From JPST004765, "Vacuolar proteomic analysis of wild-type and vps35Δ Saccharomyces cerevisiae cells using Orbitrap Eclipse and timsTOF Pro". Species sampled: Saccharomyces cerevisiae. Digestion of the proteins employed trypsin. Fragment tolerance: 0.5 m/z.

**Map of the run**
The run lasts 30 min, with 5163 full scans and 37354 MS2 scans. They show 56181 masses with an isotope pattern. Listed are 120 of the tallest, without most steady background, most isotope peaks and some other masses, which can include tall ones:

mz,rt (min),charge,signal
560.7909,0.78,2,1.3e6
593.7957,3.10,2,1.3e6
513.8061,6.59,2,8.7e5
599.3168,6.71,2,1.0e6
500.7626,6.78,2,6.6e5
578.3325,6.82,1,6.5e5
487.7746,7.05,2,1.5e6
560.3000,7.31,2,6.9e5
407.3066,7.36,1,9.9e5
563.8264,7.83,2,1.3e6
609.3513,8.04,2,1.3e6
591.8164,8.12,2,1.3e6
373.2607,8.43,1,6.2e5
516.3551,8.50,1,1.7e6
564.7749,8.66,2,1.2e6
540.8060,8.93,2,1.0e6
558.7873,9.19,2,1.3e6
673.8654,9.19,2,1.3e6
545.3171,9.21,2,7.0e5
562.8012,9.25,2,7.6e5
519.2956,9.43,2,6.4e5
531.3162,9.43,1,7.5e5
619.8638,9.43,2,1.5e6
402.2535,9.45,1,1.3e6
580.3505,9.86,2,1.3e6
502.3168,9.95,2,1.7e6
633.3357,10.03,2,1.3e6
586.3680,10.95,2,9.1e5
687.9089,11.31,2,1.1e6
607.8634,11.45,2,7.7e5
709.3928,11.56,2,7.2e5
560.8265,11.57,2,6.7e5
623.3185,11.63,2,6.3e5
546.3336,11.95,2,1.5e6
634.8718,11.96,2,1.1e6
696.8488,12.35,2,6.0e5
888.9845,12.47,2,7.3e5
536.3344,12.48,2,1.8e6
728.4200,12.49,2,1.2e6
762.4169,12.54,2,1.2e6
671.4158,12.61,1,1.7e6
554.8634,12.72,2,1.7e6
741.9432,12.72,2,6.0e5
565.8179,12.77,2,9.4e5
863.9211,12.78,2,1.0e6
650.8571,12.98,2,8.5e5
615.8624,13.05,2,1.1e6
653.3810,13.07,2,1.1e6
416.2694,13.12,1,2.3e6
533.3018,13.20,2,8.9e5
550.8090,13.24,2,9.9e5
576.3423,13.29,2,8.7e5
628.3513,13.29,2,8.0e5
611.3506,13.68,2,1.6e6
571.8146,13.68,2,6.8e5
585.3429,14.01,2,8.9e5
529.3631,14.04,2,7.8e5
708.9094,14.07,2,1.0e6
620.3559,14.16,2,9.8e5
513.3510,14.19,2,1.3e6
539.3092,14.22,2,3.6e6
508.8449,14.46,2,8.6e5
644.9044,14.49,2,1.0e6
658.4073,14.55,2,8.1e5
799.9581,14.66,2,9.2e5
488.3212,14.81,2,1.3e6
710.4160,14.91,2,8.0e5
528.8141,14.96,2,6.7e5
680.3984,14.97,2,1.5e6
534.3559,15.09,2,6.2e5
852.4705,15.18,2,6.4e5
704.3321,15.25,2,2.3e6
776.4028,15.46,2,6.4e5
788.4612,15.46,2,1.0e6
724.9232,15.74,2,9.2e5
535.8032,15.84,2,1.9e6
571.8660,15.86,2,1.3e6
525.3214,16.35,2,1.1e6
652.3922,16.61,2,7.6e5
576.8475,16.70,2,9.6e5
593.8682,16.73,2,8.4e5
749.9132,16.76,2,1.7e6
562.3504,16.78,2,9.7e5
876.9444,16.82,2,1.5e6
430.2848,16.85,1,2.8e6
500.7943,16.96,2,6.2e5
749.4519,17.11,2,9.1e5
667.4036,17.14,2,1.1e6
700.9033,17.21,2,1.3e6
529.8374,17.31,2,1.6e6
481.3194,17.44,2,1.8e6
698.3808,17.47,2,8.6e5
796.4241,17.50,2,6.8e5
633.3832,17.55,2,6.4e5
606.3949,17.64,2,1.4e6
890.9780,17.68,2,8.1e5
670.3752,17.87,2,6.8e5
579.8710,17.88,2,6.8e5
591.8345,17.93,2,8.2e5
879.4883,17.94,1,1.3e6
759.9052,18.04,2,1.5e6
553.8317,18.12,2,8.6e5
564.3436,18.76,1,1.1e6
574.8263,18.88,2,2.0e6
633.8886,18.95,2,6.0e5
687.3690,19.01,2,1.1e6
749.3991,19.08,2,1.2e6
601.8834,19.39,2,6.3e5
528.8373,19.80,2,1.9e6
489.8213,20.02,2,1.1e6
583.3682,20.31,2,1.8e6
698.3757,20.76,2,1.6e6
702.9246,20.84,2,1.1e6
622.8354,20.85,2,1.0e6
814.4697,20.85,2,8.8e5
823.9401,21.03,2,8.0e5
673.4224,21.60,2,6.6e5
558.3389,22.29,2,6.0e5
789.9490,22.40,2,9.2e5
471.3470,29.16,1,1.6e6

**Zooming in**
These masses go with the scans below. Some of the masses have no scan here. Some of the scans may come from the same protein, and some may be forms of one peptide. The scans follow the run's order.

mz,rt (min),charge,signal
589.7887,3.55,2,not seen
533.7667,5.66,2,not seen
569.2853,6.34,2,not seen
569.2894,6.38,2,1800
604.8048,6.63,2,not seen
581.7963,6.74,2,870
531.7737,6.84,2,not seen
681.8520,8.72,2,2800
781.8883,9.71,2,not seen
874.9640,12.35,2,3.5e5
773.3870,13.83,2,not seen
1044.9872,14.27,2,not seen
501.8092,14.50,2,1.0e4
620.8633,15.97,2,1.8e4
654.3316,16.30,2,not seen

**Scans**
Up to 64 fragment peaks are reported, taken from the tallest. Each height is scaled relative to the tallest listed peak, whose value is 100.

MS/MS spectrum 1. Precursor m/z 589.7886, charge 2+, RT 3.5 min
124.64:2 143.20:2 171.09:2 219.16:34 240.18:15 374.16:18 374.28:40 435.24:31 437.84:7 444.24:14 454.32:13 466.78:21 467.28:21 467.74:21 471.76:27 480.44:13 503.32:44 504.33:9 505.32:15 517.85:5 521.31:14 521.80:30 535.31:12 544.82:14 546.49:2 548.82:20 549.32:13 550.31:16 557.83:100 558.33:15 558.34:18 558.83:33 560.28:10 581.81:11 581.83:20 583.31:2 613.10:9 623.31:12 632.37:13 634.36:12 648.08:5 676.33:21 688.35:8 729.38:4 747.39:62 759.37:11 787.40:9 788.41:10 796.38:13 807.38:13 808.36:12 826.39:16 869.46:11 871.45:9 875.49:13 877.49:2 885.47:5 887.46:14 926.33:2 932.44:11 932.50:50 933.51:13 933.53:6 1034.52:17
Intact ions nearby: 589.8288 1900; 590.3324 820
Ion assignments: y6 at 747.39 | y8 at 932.50 | y4 at 503.32 | y3 at 374.28 | a2 at 219.16 | y8++ at 466.78 | b6 at 676.33 | y5 at 632.37 | y7 at 875.49 | b7-NH3 at 788.41 | y4 13C at 504.33 | b7-H2O at 787.40 | y6-H2O at 729.38
Peptide candidates: {"M(+15.99)VGKDEEQVK": "99%"}
Protein: Glucose-6-phosphate isomerase (PGI1, P12709)

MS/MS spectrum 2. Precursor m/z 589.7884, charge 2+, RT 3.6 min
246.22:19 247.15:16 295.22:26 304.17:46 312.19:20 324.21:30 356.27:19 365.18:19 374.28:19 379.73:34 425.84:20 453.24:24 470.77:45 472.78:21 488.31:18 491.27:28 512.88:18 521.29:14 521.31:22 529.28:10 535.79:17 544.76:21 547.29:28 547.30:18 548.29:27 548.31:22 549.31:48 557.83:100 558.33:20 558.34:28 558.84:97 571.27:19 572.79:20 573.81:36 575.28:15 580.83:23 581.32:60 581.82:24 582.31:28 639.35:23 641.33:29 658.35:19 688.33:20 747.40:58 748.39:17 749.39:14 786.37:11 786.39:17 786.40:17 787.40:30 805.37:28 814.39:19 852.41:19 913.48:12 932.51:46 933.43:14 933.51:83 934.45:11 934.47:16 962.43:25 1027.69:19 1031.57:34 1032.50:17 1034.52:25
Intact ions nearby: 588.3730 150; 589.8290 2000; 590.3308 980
The same precursor as scan 1 and at about the same time. Shared peaks include scan 1's y3, y6 and y8.
Ion assignments: b8 at 933.51 | y6 at 747.40 | y8 at 932.51 | b3 at 304.17 | y9 at 1031.57 | b7-H2O at 787.40 | b5 at 547.29 | b7 at 805.37 | precursor-H2O++ at 580.83 | y2 at 246.22 | y3-H2O at 356.27 | y3 at 374.28 | b6-H2O at 658.35 | y6 13C at 748.39 | b2 at 247.15 | b8 13C at 934.45 | b5-H2O at 529.28
Peptide candidates: {"M(+15.99)VGKDEEQVK": "99%"}
Protein: Glucose-6-phosphate isomerase (PGI1, P12709)

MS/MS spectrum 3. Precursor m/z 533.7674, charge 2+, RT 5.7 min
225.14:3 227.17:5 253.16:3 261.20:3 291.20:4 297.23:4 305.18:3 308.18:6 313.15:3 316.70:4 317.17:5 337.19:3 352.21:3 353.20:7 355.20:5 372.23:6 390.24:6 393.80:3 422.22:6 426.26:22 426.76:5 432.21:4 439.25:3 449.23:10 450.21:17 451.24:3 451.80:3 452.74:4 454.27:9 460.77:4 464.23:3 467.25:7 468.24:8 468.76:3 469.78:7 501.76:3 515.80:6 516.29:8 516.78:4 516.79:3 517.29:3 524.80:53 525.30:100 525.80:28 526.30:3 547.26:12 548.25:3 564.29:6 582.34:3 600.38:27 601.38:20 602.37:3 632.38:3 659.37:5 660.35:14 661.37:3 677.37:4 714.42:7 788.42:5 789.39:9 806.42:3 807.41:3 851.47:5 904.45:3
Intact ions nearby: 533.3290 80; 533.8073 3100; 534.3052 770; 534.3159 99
Ion assignments: precursor-H2O++ at 524.80 | y5 at 600.38 | y7++ at 426.26 | b4-NH3 at 450.21 | b6-NH3 at 660.35 | b5-NH3 at 547.26 | b4-H2O at 449.23 | b7-NH3 at 789.39 | y6 at 714.42 | b4 at 467.25 | b3 at 353.20 | y3 at 390.24 | b5 at 564.29 | y3-H2O at 372.23 | y7 at 851.47 | b6-H2O at 659.37 | b7-H2O at 788.42 | b6 at 677.37 | y5-H2O at 582.34 | a4 at 439.25 | b4-NH3 13C at 451.24 | b6-NH3 13C at 661.37 | b7 at 806.42 | b5-NH3 13C at 548.25 | y2 at 261.20
Peptide candidates: {"QSHNPIENK": "99%"}
Protein: Glucose-6-phosphate isomerase (PGI1, P12709)

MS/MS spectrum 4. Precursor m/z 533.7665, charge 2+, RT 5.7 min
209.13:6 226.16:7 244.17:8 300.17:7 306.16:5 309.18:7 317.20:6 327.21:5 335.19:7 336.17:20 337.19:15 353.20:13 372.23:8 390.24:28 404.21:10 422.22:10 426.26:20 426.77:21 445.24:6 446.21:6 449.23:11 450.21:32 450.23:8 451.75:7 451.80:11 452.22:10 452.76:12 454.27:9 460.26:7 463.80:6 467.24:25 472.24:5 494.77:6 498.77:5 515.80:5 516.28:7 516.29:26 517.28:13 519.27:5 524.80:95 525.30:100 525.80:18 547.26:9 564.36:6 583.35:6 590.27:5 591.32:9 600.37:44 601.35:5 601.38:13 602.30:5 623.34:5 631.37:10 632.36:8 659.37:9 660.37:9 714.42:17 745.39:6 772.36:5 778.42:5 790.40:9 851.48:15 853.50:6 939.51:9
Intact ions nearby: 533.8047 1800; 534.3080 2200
Same precursor as scan 3 and at about the same time. Recurring here: scan 3's b3, b4, b5, y3, y5, y6, y7 and y7++.
Ion assignments: precursor-H2O++ at 524.80 | y5 at 600.37 | b4-NH3 at 450.21 | y3 at 390.24 | b4 at 467.24 | b3-NH3 at 336.17 | y7++ at 426.26 | y6 at 714.42 | y7 at 851.48 | b3 at 353.20 | b4-H2O at 449.23 | b5-NH3 at 547.26 | b6-NH3 at 660.37 | b6-H2O at 659.37 | y2-NH3 at 244.17 | y3-H2O at 372.23 | b3-H2O at 335.19 | b5 at 564.36 | y5-NH3 at 583.35 | y5 13C at 601.35 | a7 at 778.42
Peptide candidates: {"QSHNPIENK": "99%"}
Protein: Glucose-6-phosphate isomerase (PGI1, P12709)

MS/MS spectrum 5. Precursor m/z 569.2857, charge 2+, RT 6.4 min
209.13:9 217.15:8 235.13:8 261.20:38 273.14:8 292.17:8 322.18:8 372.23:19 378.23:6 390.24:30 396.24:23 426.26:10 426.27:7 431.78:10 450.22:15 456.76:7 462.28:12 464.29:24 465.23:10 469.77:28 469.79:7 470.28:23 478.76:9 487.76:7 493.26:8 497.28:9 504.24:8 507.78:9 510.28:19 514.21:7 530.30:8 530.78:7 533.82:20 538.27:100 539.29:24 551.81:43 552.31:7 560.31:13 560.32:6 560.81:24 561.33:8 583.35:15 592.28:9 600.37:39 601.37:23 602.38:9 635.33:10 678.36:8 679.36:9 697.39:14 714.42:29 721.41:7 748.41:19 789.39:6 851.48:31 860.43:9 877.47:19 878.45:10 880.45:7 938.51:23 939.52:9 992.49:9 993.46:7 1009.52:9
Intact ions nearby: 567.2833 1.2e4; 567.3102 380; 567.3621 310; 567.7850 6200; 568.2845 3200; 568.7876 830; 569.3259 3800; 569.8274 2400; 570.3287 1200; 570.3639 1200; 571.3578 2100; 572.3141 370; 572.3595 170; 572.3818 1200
Relative to scan 3, the neutral mass is about 71.04 Da heavier. Recurring here: that scan's y2, y3, y5, y6, y7 and y7++. Moved by the same mass: that scan's b4 to 538.27 (b5 here), b5 to 635.33 (b6 here), b6 to 748.41 (b7 here), b7 to 877.47 (b8 here).
Ion assignments: b5 at 538.27 | y5 at 600.37 | y2 at 261.20 | y7 at 851.48 | y3 at 390.24 | y6 at 714.42 | y8++ at 469.77 | b5 13C at 539.29 | y8 at 938.51 | a4 at 396.24 | y9++ at 533.82 | a5 at 510.28 | b8 at 877.47 | y3-H2O at 372.23 | b7 at 748.41 | y5-NH3 at 583.35 | y6-NH3 at 697.39 | precursor-H2O++ at 560.31 | y7++ at 426.26 | b8 13C at 878.45 | b6 at 635.33 | y8 13C at 939.52 | b8-NH3 at 860.43
Peptide candidates: {"AQSHNPIENK": "99%"}
Protein: Glucose-6-phosphate isomerase (PGI1, P12709)

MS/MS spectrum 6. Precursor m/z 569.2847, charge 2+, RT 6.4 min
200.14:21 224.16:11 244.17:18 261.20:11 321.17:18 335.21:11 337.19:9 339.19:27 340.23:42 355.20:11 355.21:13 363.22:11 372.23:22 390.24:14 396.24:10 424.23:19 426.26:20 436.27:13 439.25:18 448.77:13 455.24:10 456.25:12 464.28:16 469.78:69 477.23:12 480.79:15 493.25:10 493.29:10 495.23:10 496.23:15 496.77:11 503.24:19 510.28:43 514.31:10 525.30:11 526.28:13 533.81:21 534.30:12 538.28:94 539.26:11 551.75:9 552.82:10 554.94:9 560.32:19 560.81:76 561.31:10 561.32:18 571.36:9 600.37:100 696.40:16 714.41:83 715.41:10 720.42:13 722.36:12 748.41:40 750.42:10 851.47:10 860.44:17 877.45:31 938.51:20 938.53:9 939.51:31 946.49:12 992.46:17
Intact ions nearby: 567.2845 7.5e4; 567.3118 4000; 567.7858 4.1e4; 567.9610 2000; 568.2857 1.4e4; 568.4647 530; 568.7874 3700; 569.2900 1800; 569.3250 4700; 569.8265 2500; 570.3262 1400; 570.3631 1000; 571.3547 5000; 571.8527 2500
The same precursor as scan 5 and at about the same time. Recurring here: that scan's y3, y5, y6, y7, y7++, y8, y8++ and y9++.
Ion assignments: y5 at 600.37 | b5 at 538.28 | y6 at 714.41 | y8++ at 469.78 | b7 at 748.41 | b8 at 877.45 | y3-H2O at 372.23 | b2 at 200.14 | y9++ at 533.81 | y7++ at 426.26 | y8 at 938.51 | b4 at 424.23 | precursor-H2O++ at 560.32 | y4 at 503.24 | y2-NH3 at 244.17 | b8-NH3 at 860.44 | y6-H2O at 696.40 | y3 at 390.24 | y2 at 261.20 | b5 13C at 539.26 | a4 at 396.24 | y7 at 851.47 | y6 13C at 715.41
Peptide candidates: {"AQSHNPIENK": "99%"}
Protein: Glucose-6-phosphate isomerase (PGI1, P12709)

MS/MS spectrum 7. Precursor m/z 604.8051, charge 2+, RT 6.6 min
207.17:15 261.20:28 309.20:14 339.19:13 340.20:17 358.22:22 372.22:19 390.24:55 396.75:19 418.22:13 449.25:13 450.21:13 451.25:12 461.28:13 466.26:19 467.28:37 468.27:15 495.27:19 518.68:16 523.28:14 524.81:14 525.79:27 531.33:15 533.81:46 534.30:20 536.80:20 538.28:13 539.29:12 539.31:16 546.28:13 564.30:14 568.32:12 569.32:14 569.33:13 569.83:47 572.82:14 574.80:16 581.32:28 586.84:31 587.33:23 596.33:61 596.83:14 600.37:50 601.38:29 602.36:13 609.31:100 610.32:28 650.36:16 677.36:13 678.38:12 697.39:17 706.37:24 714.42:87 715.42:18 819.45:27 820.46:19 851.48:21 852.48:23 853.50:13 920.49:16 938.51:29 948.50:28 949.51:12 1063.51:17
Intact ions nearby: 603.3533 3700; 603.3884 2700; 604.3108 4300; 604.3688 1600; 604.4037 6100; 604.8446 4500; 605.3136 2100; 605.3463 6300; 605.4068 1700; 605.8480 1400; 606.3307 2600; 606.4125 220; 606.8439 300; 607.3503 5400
Compared with scan 5, the neutral mass is about 71.04 Da heavier. Recurring here: that scan's y2, y3, y5, y6, y7, y8 and y9++. Moved by the same mass: that scan's b5 to 609.31 (b6 here), b6 to 706.37 (b7 here), b7 to 819.45 (b8 here), b8 to 948.50 (b9 here).
Ion assignments: b6 at 609.31 | y6 at 714.42 | y3 at 390.24 | y5 at 600.37 | y9++ at 533.81 | y8 at 938.51 | b9 at 948.50 | y2 at 261.20 | a6 at 581.32 | b6 13C at 610.32 | b8 at 819.45 | b7 at 706.37 | b4 at 358.22 | y7 at 851.48 | b5 at 495.27 | y3-H2O at 372.22 | y6 13C at 715.42 | y6-NH3 at 697.39 | b4-H2O at 340.20 | y8-H2O or a9 at 920.49 | y10++ at 569.32 | b9 13C at 949.51
Peptide candidates: {"AAQSHNPIENK": "99%"}
Protein: Glucose-6-phosphate isomerase (PGI1, P12709)

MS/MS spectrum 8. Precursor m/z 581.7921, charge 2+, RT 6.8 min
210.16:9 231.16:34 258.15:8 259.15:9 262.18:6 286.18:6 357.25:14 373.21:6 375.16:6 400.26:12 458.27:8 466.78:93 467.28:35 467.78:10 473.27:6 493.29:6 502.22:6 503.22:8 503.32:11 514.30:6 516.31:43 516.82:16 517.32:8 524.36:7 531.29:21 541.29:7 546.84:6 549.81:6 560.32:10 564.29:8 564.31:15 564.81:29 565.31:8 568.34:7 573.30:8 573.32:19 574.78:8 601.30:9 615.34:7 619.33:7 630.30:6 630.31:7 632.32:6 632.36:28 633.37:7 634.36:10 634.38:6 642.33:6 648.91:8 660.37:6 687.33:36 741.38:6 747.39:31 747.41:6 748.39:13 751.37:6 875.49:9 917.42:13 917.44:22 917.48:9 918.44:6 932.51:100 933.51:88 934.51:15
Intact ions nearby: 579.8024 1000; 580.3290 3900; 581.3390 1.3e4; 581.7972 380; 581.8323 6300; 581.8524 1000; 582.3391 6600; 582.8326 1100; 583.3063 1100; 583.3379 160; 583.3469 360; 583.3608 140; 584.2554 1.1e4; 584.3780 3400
Compared with scan 2, the neutral mass is about 15.99 Da lighter. Recurring here: scan 2's y6 and y8. Moved by the same mass: scan 2's b2 to 231.16, b5 to 531.29, b8 to 917.44.
Ion assignments: y8 at 932.51 | y8++ at 466.78 | y9++ at 516.31 | b2 at 231.16 | y6 at 747.39 | y5 at 632.36 | b8 at 917.44 | b5 at 531.29 | y3-NH3 at 357.25 | y4 at 503.32 | y7 at 875.49 | y5-NH3 at 615.34 | y5 13C at 633.37 | b5-NH3 at 514.30 | b6 at 660.37 | b6-H2O at 642.33
Peptide candidates: {"MVGKDEEQVK": "99%"}
Protein: Glucose-6-phosphate isomerase (PGI1, P12709)

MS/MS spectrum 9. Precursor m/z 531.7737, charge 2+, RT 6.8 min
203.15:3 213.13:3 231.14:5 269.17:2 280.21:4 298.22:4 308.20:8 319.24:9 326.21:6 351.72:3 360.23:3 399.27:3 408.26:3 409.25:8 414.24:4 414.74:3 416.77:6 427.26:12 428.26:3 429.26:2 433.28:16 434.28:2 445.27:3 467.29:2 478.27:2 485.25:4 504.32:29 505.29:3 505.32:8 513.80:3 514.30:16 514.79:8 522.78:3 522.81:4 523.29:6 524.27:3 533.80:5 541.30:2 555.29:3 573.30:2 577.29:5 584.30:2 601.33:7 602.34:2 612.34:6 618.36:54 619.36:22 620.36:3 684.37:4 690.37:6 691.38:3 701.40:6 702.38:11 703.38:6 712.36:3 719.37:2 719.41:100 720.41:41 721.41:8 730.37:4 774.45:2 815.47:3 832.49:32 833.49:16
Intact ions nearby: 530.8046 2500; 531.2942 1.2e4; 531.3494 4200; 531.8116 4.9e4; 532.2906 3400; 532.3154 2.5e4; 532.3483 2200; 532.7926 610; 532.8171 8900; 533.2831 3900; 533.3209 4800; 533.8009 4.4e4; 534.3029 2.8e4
Ion assignments: y7 at 719.41 | y6 at 618.36 | y7 13C at 720.41 | y8 at 832.49 | y5 at 504.32 | y6 13C at 619.36 | y4 at 433.28 | y8 13C at 833.49 | b4-H2O at 427.26 | y7-NH3 at 702.38 | y3 at 319.24 | y6-NH3 at 601.33 | b3-H2O at 326.21 | y7-H2O at 701.40 | b6-H2O at 612.34 | y7-NH3 13C at 703.38 | b2 at 231.14 | y5 13C at 505.29 | a2 at 203.15 | b4 at 445.27 | y8-NH3 at 815.47 | b2-H2O at 213.13 | y4 13C at 434.28 | b5-H2O at 541.30
Peptide candidates: {"ETITNANTAK": "99%"}
Protein: Glucose-6-phosphate isomerase (PGI1, P12709)

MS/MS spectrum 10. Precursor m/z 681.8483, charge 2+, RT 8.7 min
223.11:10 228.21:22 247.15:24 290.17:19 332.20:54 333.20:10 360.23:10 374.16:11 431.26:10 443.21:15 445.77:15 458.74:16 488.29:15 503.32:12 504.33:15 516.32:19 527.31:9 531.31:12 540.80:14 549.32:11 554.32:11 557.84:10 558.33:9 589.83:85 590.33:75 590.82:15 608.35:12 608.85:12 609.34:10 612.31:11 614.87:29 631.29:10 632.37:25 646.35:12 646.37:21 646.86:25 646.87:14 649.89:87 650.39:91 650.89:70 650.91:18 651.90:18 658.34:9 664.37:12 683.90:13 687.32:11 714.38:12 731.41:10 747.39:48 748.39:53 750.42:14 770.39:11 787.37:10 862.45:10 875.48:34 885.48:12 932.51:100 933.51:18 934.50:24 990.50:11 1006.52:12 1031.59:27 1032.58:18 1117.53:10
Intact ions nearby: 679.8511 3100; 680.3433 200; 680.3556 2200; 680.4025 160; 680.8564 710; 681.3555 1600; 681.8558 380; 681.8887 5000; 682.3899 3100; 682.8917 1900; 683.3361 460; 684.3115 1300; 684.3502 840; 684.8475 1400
Against scan 1, this peptide measures about 184.12 Da heavier. Recurring here: that scan's y4, y5, y6, y7 and y8.
Ion assignments: y8 at 932.51 | y10++ at 589.83 | b3 at 332.20 | y6 at 747.39 | y7 at 875.48 | y9 at 1031.59 | y5 at 632.37 | y2-H2O at 228.21 | y11++ at 646.37 | y9++ at 516.32 | y9 13C at 1032.58 | y8 13C at 933.51 | b5 at 488.29 | y4 at 503.32 | b7-NH3 at 714.38 | y3 or y6++ at 374.16 | b7 at 731.41 | b10 at 1117.53 | b4 at 431.26
Peptide candidates: {"ALM(+15.99)VGKDEEQVK": "99%"}
Protein: Glucose-6-phosphate isomerase (PGI1, P12709)

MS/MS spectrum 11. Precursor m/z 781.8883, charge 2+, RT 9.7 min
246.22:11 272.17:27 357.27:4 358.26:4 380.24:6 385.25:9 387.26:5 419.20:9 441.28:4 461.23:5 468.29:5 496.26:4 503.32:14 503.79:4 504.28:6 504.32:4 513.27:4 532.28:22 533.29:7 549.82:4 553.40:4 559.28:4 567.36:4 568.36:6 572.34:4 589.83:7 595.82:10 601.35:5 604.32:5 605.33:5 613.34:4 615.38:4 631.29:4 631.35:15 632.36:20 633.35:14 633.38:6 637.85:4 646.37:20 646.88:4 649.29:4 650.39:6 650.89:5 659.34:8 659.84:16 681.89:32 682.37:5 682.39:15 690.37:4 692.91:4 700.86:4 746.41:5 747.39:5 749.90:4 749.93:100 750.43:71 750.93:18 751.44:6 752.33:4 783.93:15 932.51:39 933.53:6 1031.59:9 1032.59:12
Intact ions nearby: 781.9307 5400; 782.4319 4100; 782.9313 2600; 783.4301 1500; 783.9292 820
Relative to scan 10, the neutral mass is about 200.08 Da heavier. Shared peaks include that scan's y4, y5, y6, y8, y9, y10++ and y11++. Shifted by that mass: that scan's b3 to 532.28 (b5 here), b4 to 631.35 (b6 here).
Ion assignments: y8 at 932.51 | y12++ at 681.89 | b3 at 272.17 | b5 at 532.28 | y5 at 632.36 | y11++ at 646.37 | b6 at 631.35 | y4 at 503.32 | a10 at 1032.59 | y2 at 246.22 | b4 at 385.25 | y9 at 1031.59 | b12++ at 659.34 | y10++ at 589.83 | b5 13C at 533.29 | y8 13C at 933.53 | y6 at 747.39 | y13++ at 746.41 | y5-NH3 at 615.38 | b6-H2O at 613.34
Peptide candidates: {"AEALM(+15.99)VGKDEEQVK": "99%"}
Protein: Glucose-6-phosphate isomerase (PGI1, P12709)

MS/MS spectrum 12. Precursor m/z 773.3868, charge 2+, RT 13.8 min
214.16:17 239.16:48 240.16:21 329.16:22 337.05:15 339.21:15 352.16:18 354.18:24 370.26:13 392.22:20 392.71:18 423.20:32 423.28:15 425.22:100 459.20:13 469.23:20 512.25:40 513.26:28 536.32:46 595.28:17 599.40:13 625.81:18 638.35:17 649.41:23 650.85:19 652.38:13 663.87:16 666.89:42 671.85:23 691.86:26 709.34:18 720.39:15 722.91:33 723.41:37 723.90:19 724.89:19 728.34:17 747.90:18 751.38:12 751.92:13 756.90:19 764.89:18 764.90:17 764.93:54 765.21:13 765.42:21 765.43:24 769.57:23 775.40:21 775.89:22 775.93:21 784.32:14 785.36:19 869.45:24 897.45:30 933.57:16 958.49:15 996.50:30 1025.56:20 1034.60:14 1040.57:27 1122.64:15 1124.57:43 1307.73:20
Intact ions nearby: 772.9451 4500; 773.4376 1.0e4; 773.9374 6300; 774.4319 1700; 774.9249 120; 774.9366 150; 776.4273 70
Ion assignments: b4 at 425.22 | b2 at 239.16 | y4 at 536.32 | b11 at 1124.57 | b5 at 512.25 | y13++ at 722.91 | b9 at 897.45 | b3 at 354.18 | a9 at 869.45 | y5 at 649.41 | y12 at 1307.73 | b7-H2O at 709.34 | b8++ at 392.71 | b6-H2O at 595.28 | y8 at 933.57 | y9 at 1034.60 | b8 at 784.32
Peptide candidates: {"THDASTNGLINQFK": "99%"}
Protein: Glucose-6-phosphate isomerase (PGI1, P12709)

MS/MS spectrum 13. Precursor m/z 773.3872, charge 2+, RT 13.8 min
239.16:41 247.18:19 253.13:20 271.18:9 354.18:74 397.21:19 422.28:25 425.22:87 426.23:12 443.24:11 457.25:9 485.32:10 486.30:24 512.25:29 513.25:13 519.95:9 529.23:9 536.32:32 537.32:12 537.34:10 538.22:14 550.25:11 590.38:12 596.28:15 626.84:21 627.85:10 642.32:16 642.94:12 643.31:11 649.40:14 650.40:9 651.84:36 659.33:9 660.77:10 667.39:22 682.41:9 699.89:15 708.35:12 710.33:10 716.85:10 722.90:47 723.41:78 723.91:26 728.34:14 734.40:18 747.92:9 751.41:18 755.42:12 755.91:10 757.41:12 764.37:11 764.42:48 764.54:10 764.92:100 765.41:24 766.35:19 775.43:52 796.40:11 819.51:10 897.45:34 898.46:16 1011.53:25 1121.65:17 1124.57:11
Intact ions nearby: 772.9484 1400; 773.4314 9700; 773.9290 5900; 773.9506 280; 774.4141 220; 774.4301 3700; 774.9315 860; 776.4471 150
The same precursor as scan 12 and at about the same time. Shared peaks include scan 12's b3, b4, b5, b9, b11, y4, y5 and y13++.
Ion assignments: b4 at 425.22 | b3 at 354.18 | precursor-H2O++ at 764.42 | y13++ at 722.90 | b2 at 239.16 | b9 at 897.45 | y4 at 536.32 | b5 at 512.25 | y3 at 422.28 | a4 at 397.21 | y10 at 1121.65 | b9 13C at 898.46 | y5 at 649.40 | b5 13C at 513.25 | y4 13C at 537.32 | b4 13C at 426.23 | b11 at 1124.57 | b7-NH3 at 710.33 | y7 at 819.51
Peptide candidates: {"THDASTNGLINQFK": "99%"}
Protein: Glucose-6-phosphate isomerase (PGI1, P12709)

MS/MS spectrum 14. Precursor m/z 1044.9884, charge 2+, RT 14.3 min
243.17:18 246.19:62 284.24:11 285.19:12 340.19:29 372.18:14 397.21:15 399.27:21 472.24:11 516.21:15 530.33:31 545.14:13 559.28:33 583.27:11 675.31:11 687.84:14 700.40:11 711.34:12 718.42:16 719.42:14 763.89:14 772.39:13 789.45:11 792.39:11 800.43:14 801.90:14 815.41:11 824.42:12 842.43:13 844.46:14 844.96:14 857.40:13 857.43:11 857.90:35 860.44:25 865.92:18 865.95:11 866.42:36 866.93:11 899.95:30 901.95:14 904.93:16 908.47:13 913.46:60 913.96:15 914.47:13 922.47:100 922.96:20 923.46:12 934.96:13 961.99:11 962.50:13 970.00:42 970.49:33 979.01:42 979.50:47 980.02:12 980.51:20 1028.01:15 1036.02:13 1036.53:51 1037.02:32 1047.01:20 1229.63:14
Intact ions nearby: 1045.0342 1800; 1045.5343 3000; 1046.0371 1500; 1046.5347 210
Ion assignments: b18++ at 922.47 | y2 at 246.19 | b19++ at 979.01 | y17++ at 866.42 | b5 at 559.28 | y5 at 530.33 | b3-H2O at 340.19 | b8 at 860.44 | y4-NH3 at 399.27 | b2 at 243.17 | y7 at 718.42 | y12 at 1229.63 | y8-NH3 at 772.39 | b8-H2O at 842.43 | precursor-H2O++ at 1036.02 | y8 at 789.45 | b4 at 472.24 | y7-H2O at 700.40
Peptide candidates: {"ELDNSSTISTHDASTNGLIN": "99%"}
Protein: Glucose-6-phosphate isomerase (PGI1, P12709)

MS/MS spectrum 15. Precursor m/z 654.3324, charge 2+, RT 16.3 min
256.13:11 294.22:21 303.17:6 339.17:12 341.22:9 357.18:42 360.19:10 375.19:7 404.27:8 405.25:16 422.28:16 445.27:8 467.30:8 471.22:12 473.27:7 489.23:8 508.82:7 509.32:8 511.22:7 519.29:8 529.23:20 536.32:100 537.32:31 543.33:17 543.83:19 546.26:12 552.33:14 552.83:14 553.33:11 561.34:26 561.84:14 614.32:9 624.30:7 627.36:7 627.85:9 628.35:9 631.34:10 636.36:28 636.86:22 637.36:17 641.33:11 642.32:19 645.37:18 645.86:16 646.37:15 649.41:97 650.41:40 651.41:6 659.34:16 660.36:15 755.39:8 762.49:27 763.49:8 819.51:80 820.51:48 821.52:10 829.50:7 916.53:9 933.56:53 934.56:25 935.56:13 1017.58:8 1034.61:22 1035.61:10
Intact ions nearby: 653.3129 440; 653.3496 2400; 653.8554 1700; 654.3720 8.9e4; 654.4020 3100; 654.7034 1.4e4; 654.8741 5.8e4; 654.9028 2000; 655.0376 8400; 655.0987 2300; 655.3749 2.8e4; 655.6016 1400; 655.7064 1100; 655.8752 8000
Relative to scan 12, the neutral mass is about 238.11 Da lighter. Shared peaks include that scan's y4, y5, y8 and y9. Shifted by that mass: scan 12's b8 to 546.26 (b6 here), b9 to 659.34 (b7 here).
Ion assignments: y4 at 536.32 | y5 at 649.41 | y7 at 819.51 | y8 at 933.56 | y7 13C at 820.51 | b4-H2O at 357.18 | y5 13C at 650.41 | y4 13C at 537.32 | y6 at 762.49 | y10++ at 561.34 | y8 13C at 934.56 | y9 at 1034.61 | y2 at 294.22 | b6-NH3 at 529.23 | b7-NH3 at 642.32 | precursor-H2O++ at 645.37 | y3-NH3 at 405.25 | y3 at 422.28 | b7 at 659.34 | b5-H2O at 471.22 | b6 at 546.26 | b3-H2O at 256.13 | b7-H2O at 641.33 | y5-H2O or a7 at 631.34 | y9 13C at 1035.61 | y8-NH3 at 916.53 | y9-NH3 at 1017.58 | y4-NH3 at 519.29 | y3-H2O at 404.27 | y6 13C at 763.49 | b8-NH3 at 755.39 | y8++ at 467.30 | b5 at 489.23 | b4 at 375.19 | y9-H2O++ at 508.82
Peptide candidates: {"DASTNGLINQFK": "99%"}
Protein: Glucose-6-phosphate isomerase (PGI1, P12709)

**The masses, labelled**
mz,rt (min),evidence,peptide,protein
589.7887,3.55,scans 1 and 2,M(+15.99)VGKDEEQVK,PGI1
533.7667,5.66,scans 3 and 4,QSHNPIENK,PGI1
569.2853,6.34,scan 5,AQSHNPIENK,PGI1
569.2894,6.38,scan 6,AQSHNPIENK,PGI1
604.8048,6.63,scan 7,AAQSHNPIENK,PGI1
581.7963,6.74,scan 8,MVGKDEEQVK,PGI1
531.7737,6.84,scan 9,ETITNANTAK,PGI1
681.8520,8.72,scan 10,ALM(+15.99)VGKDEEQVK,PGI1
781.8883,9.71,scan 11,AEALM(+15.99)VGKDEEQVK,PGI1
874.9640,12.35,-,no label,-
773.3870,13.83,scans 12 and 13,THDASTNGLINQFK,PGI1
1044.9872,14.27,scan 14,ELDNSSTISTHDASTNGLIN,PGI1
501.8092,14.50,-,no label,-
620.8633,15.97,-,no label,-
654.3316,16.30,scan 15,DASTNGLINQFK,PGI1

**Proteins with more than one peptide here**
- Scans 1, 2, 3, 4, 5, 6, 7, 8, 9, 10, 11, 12, 13, 14 and 15: 10 peptides of Glucose-6-phosphate isomerase (PGI1, P12709). These scans cover residues 225-234, 418-428, 442-455 and 529-551 of its 554 residues.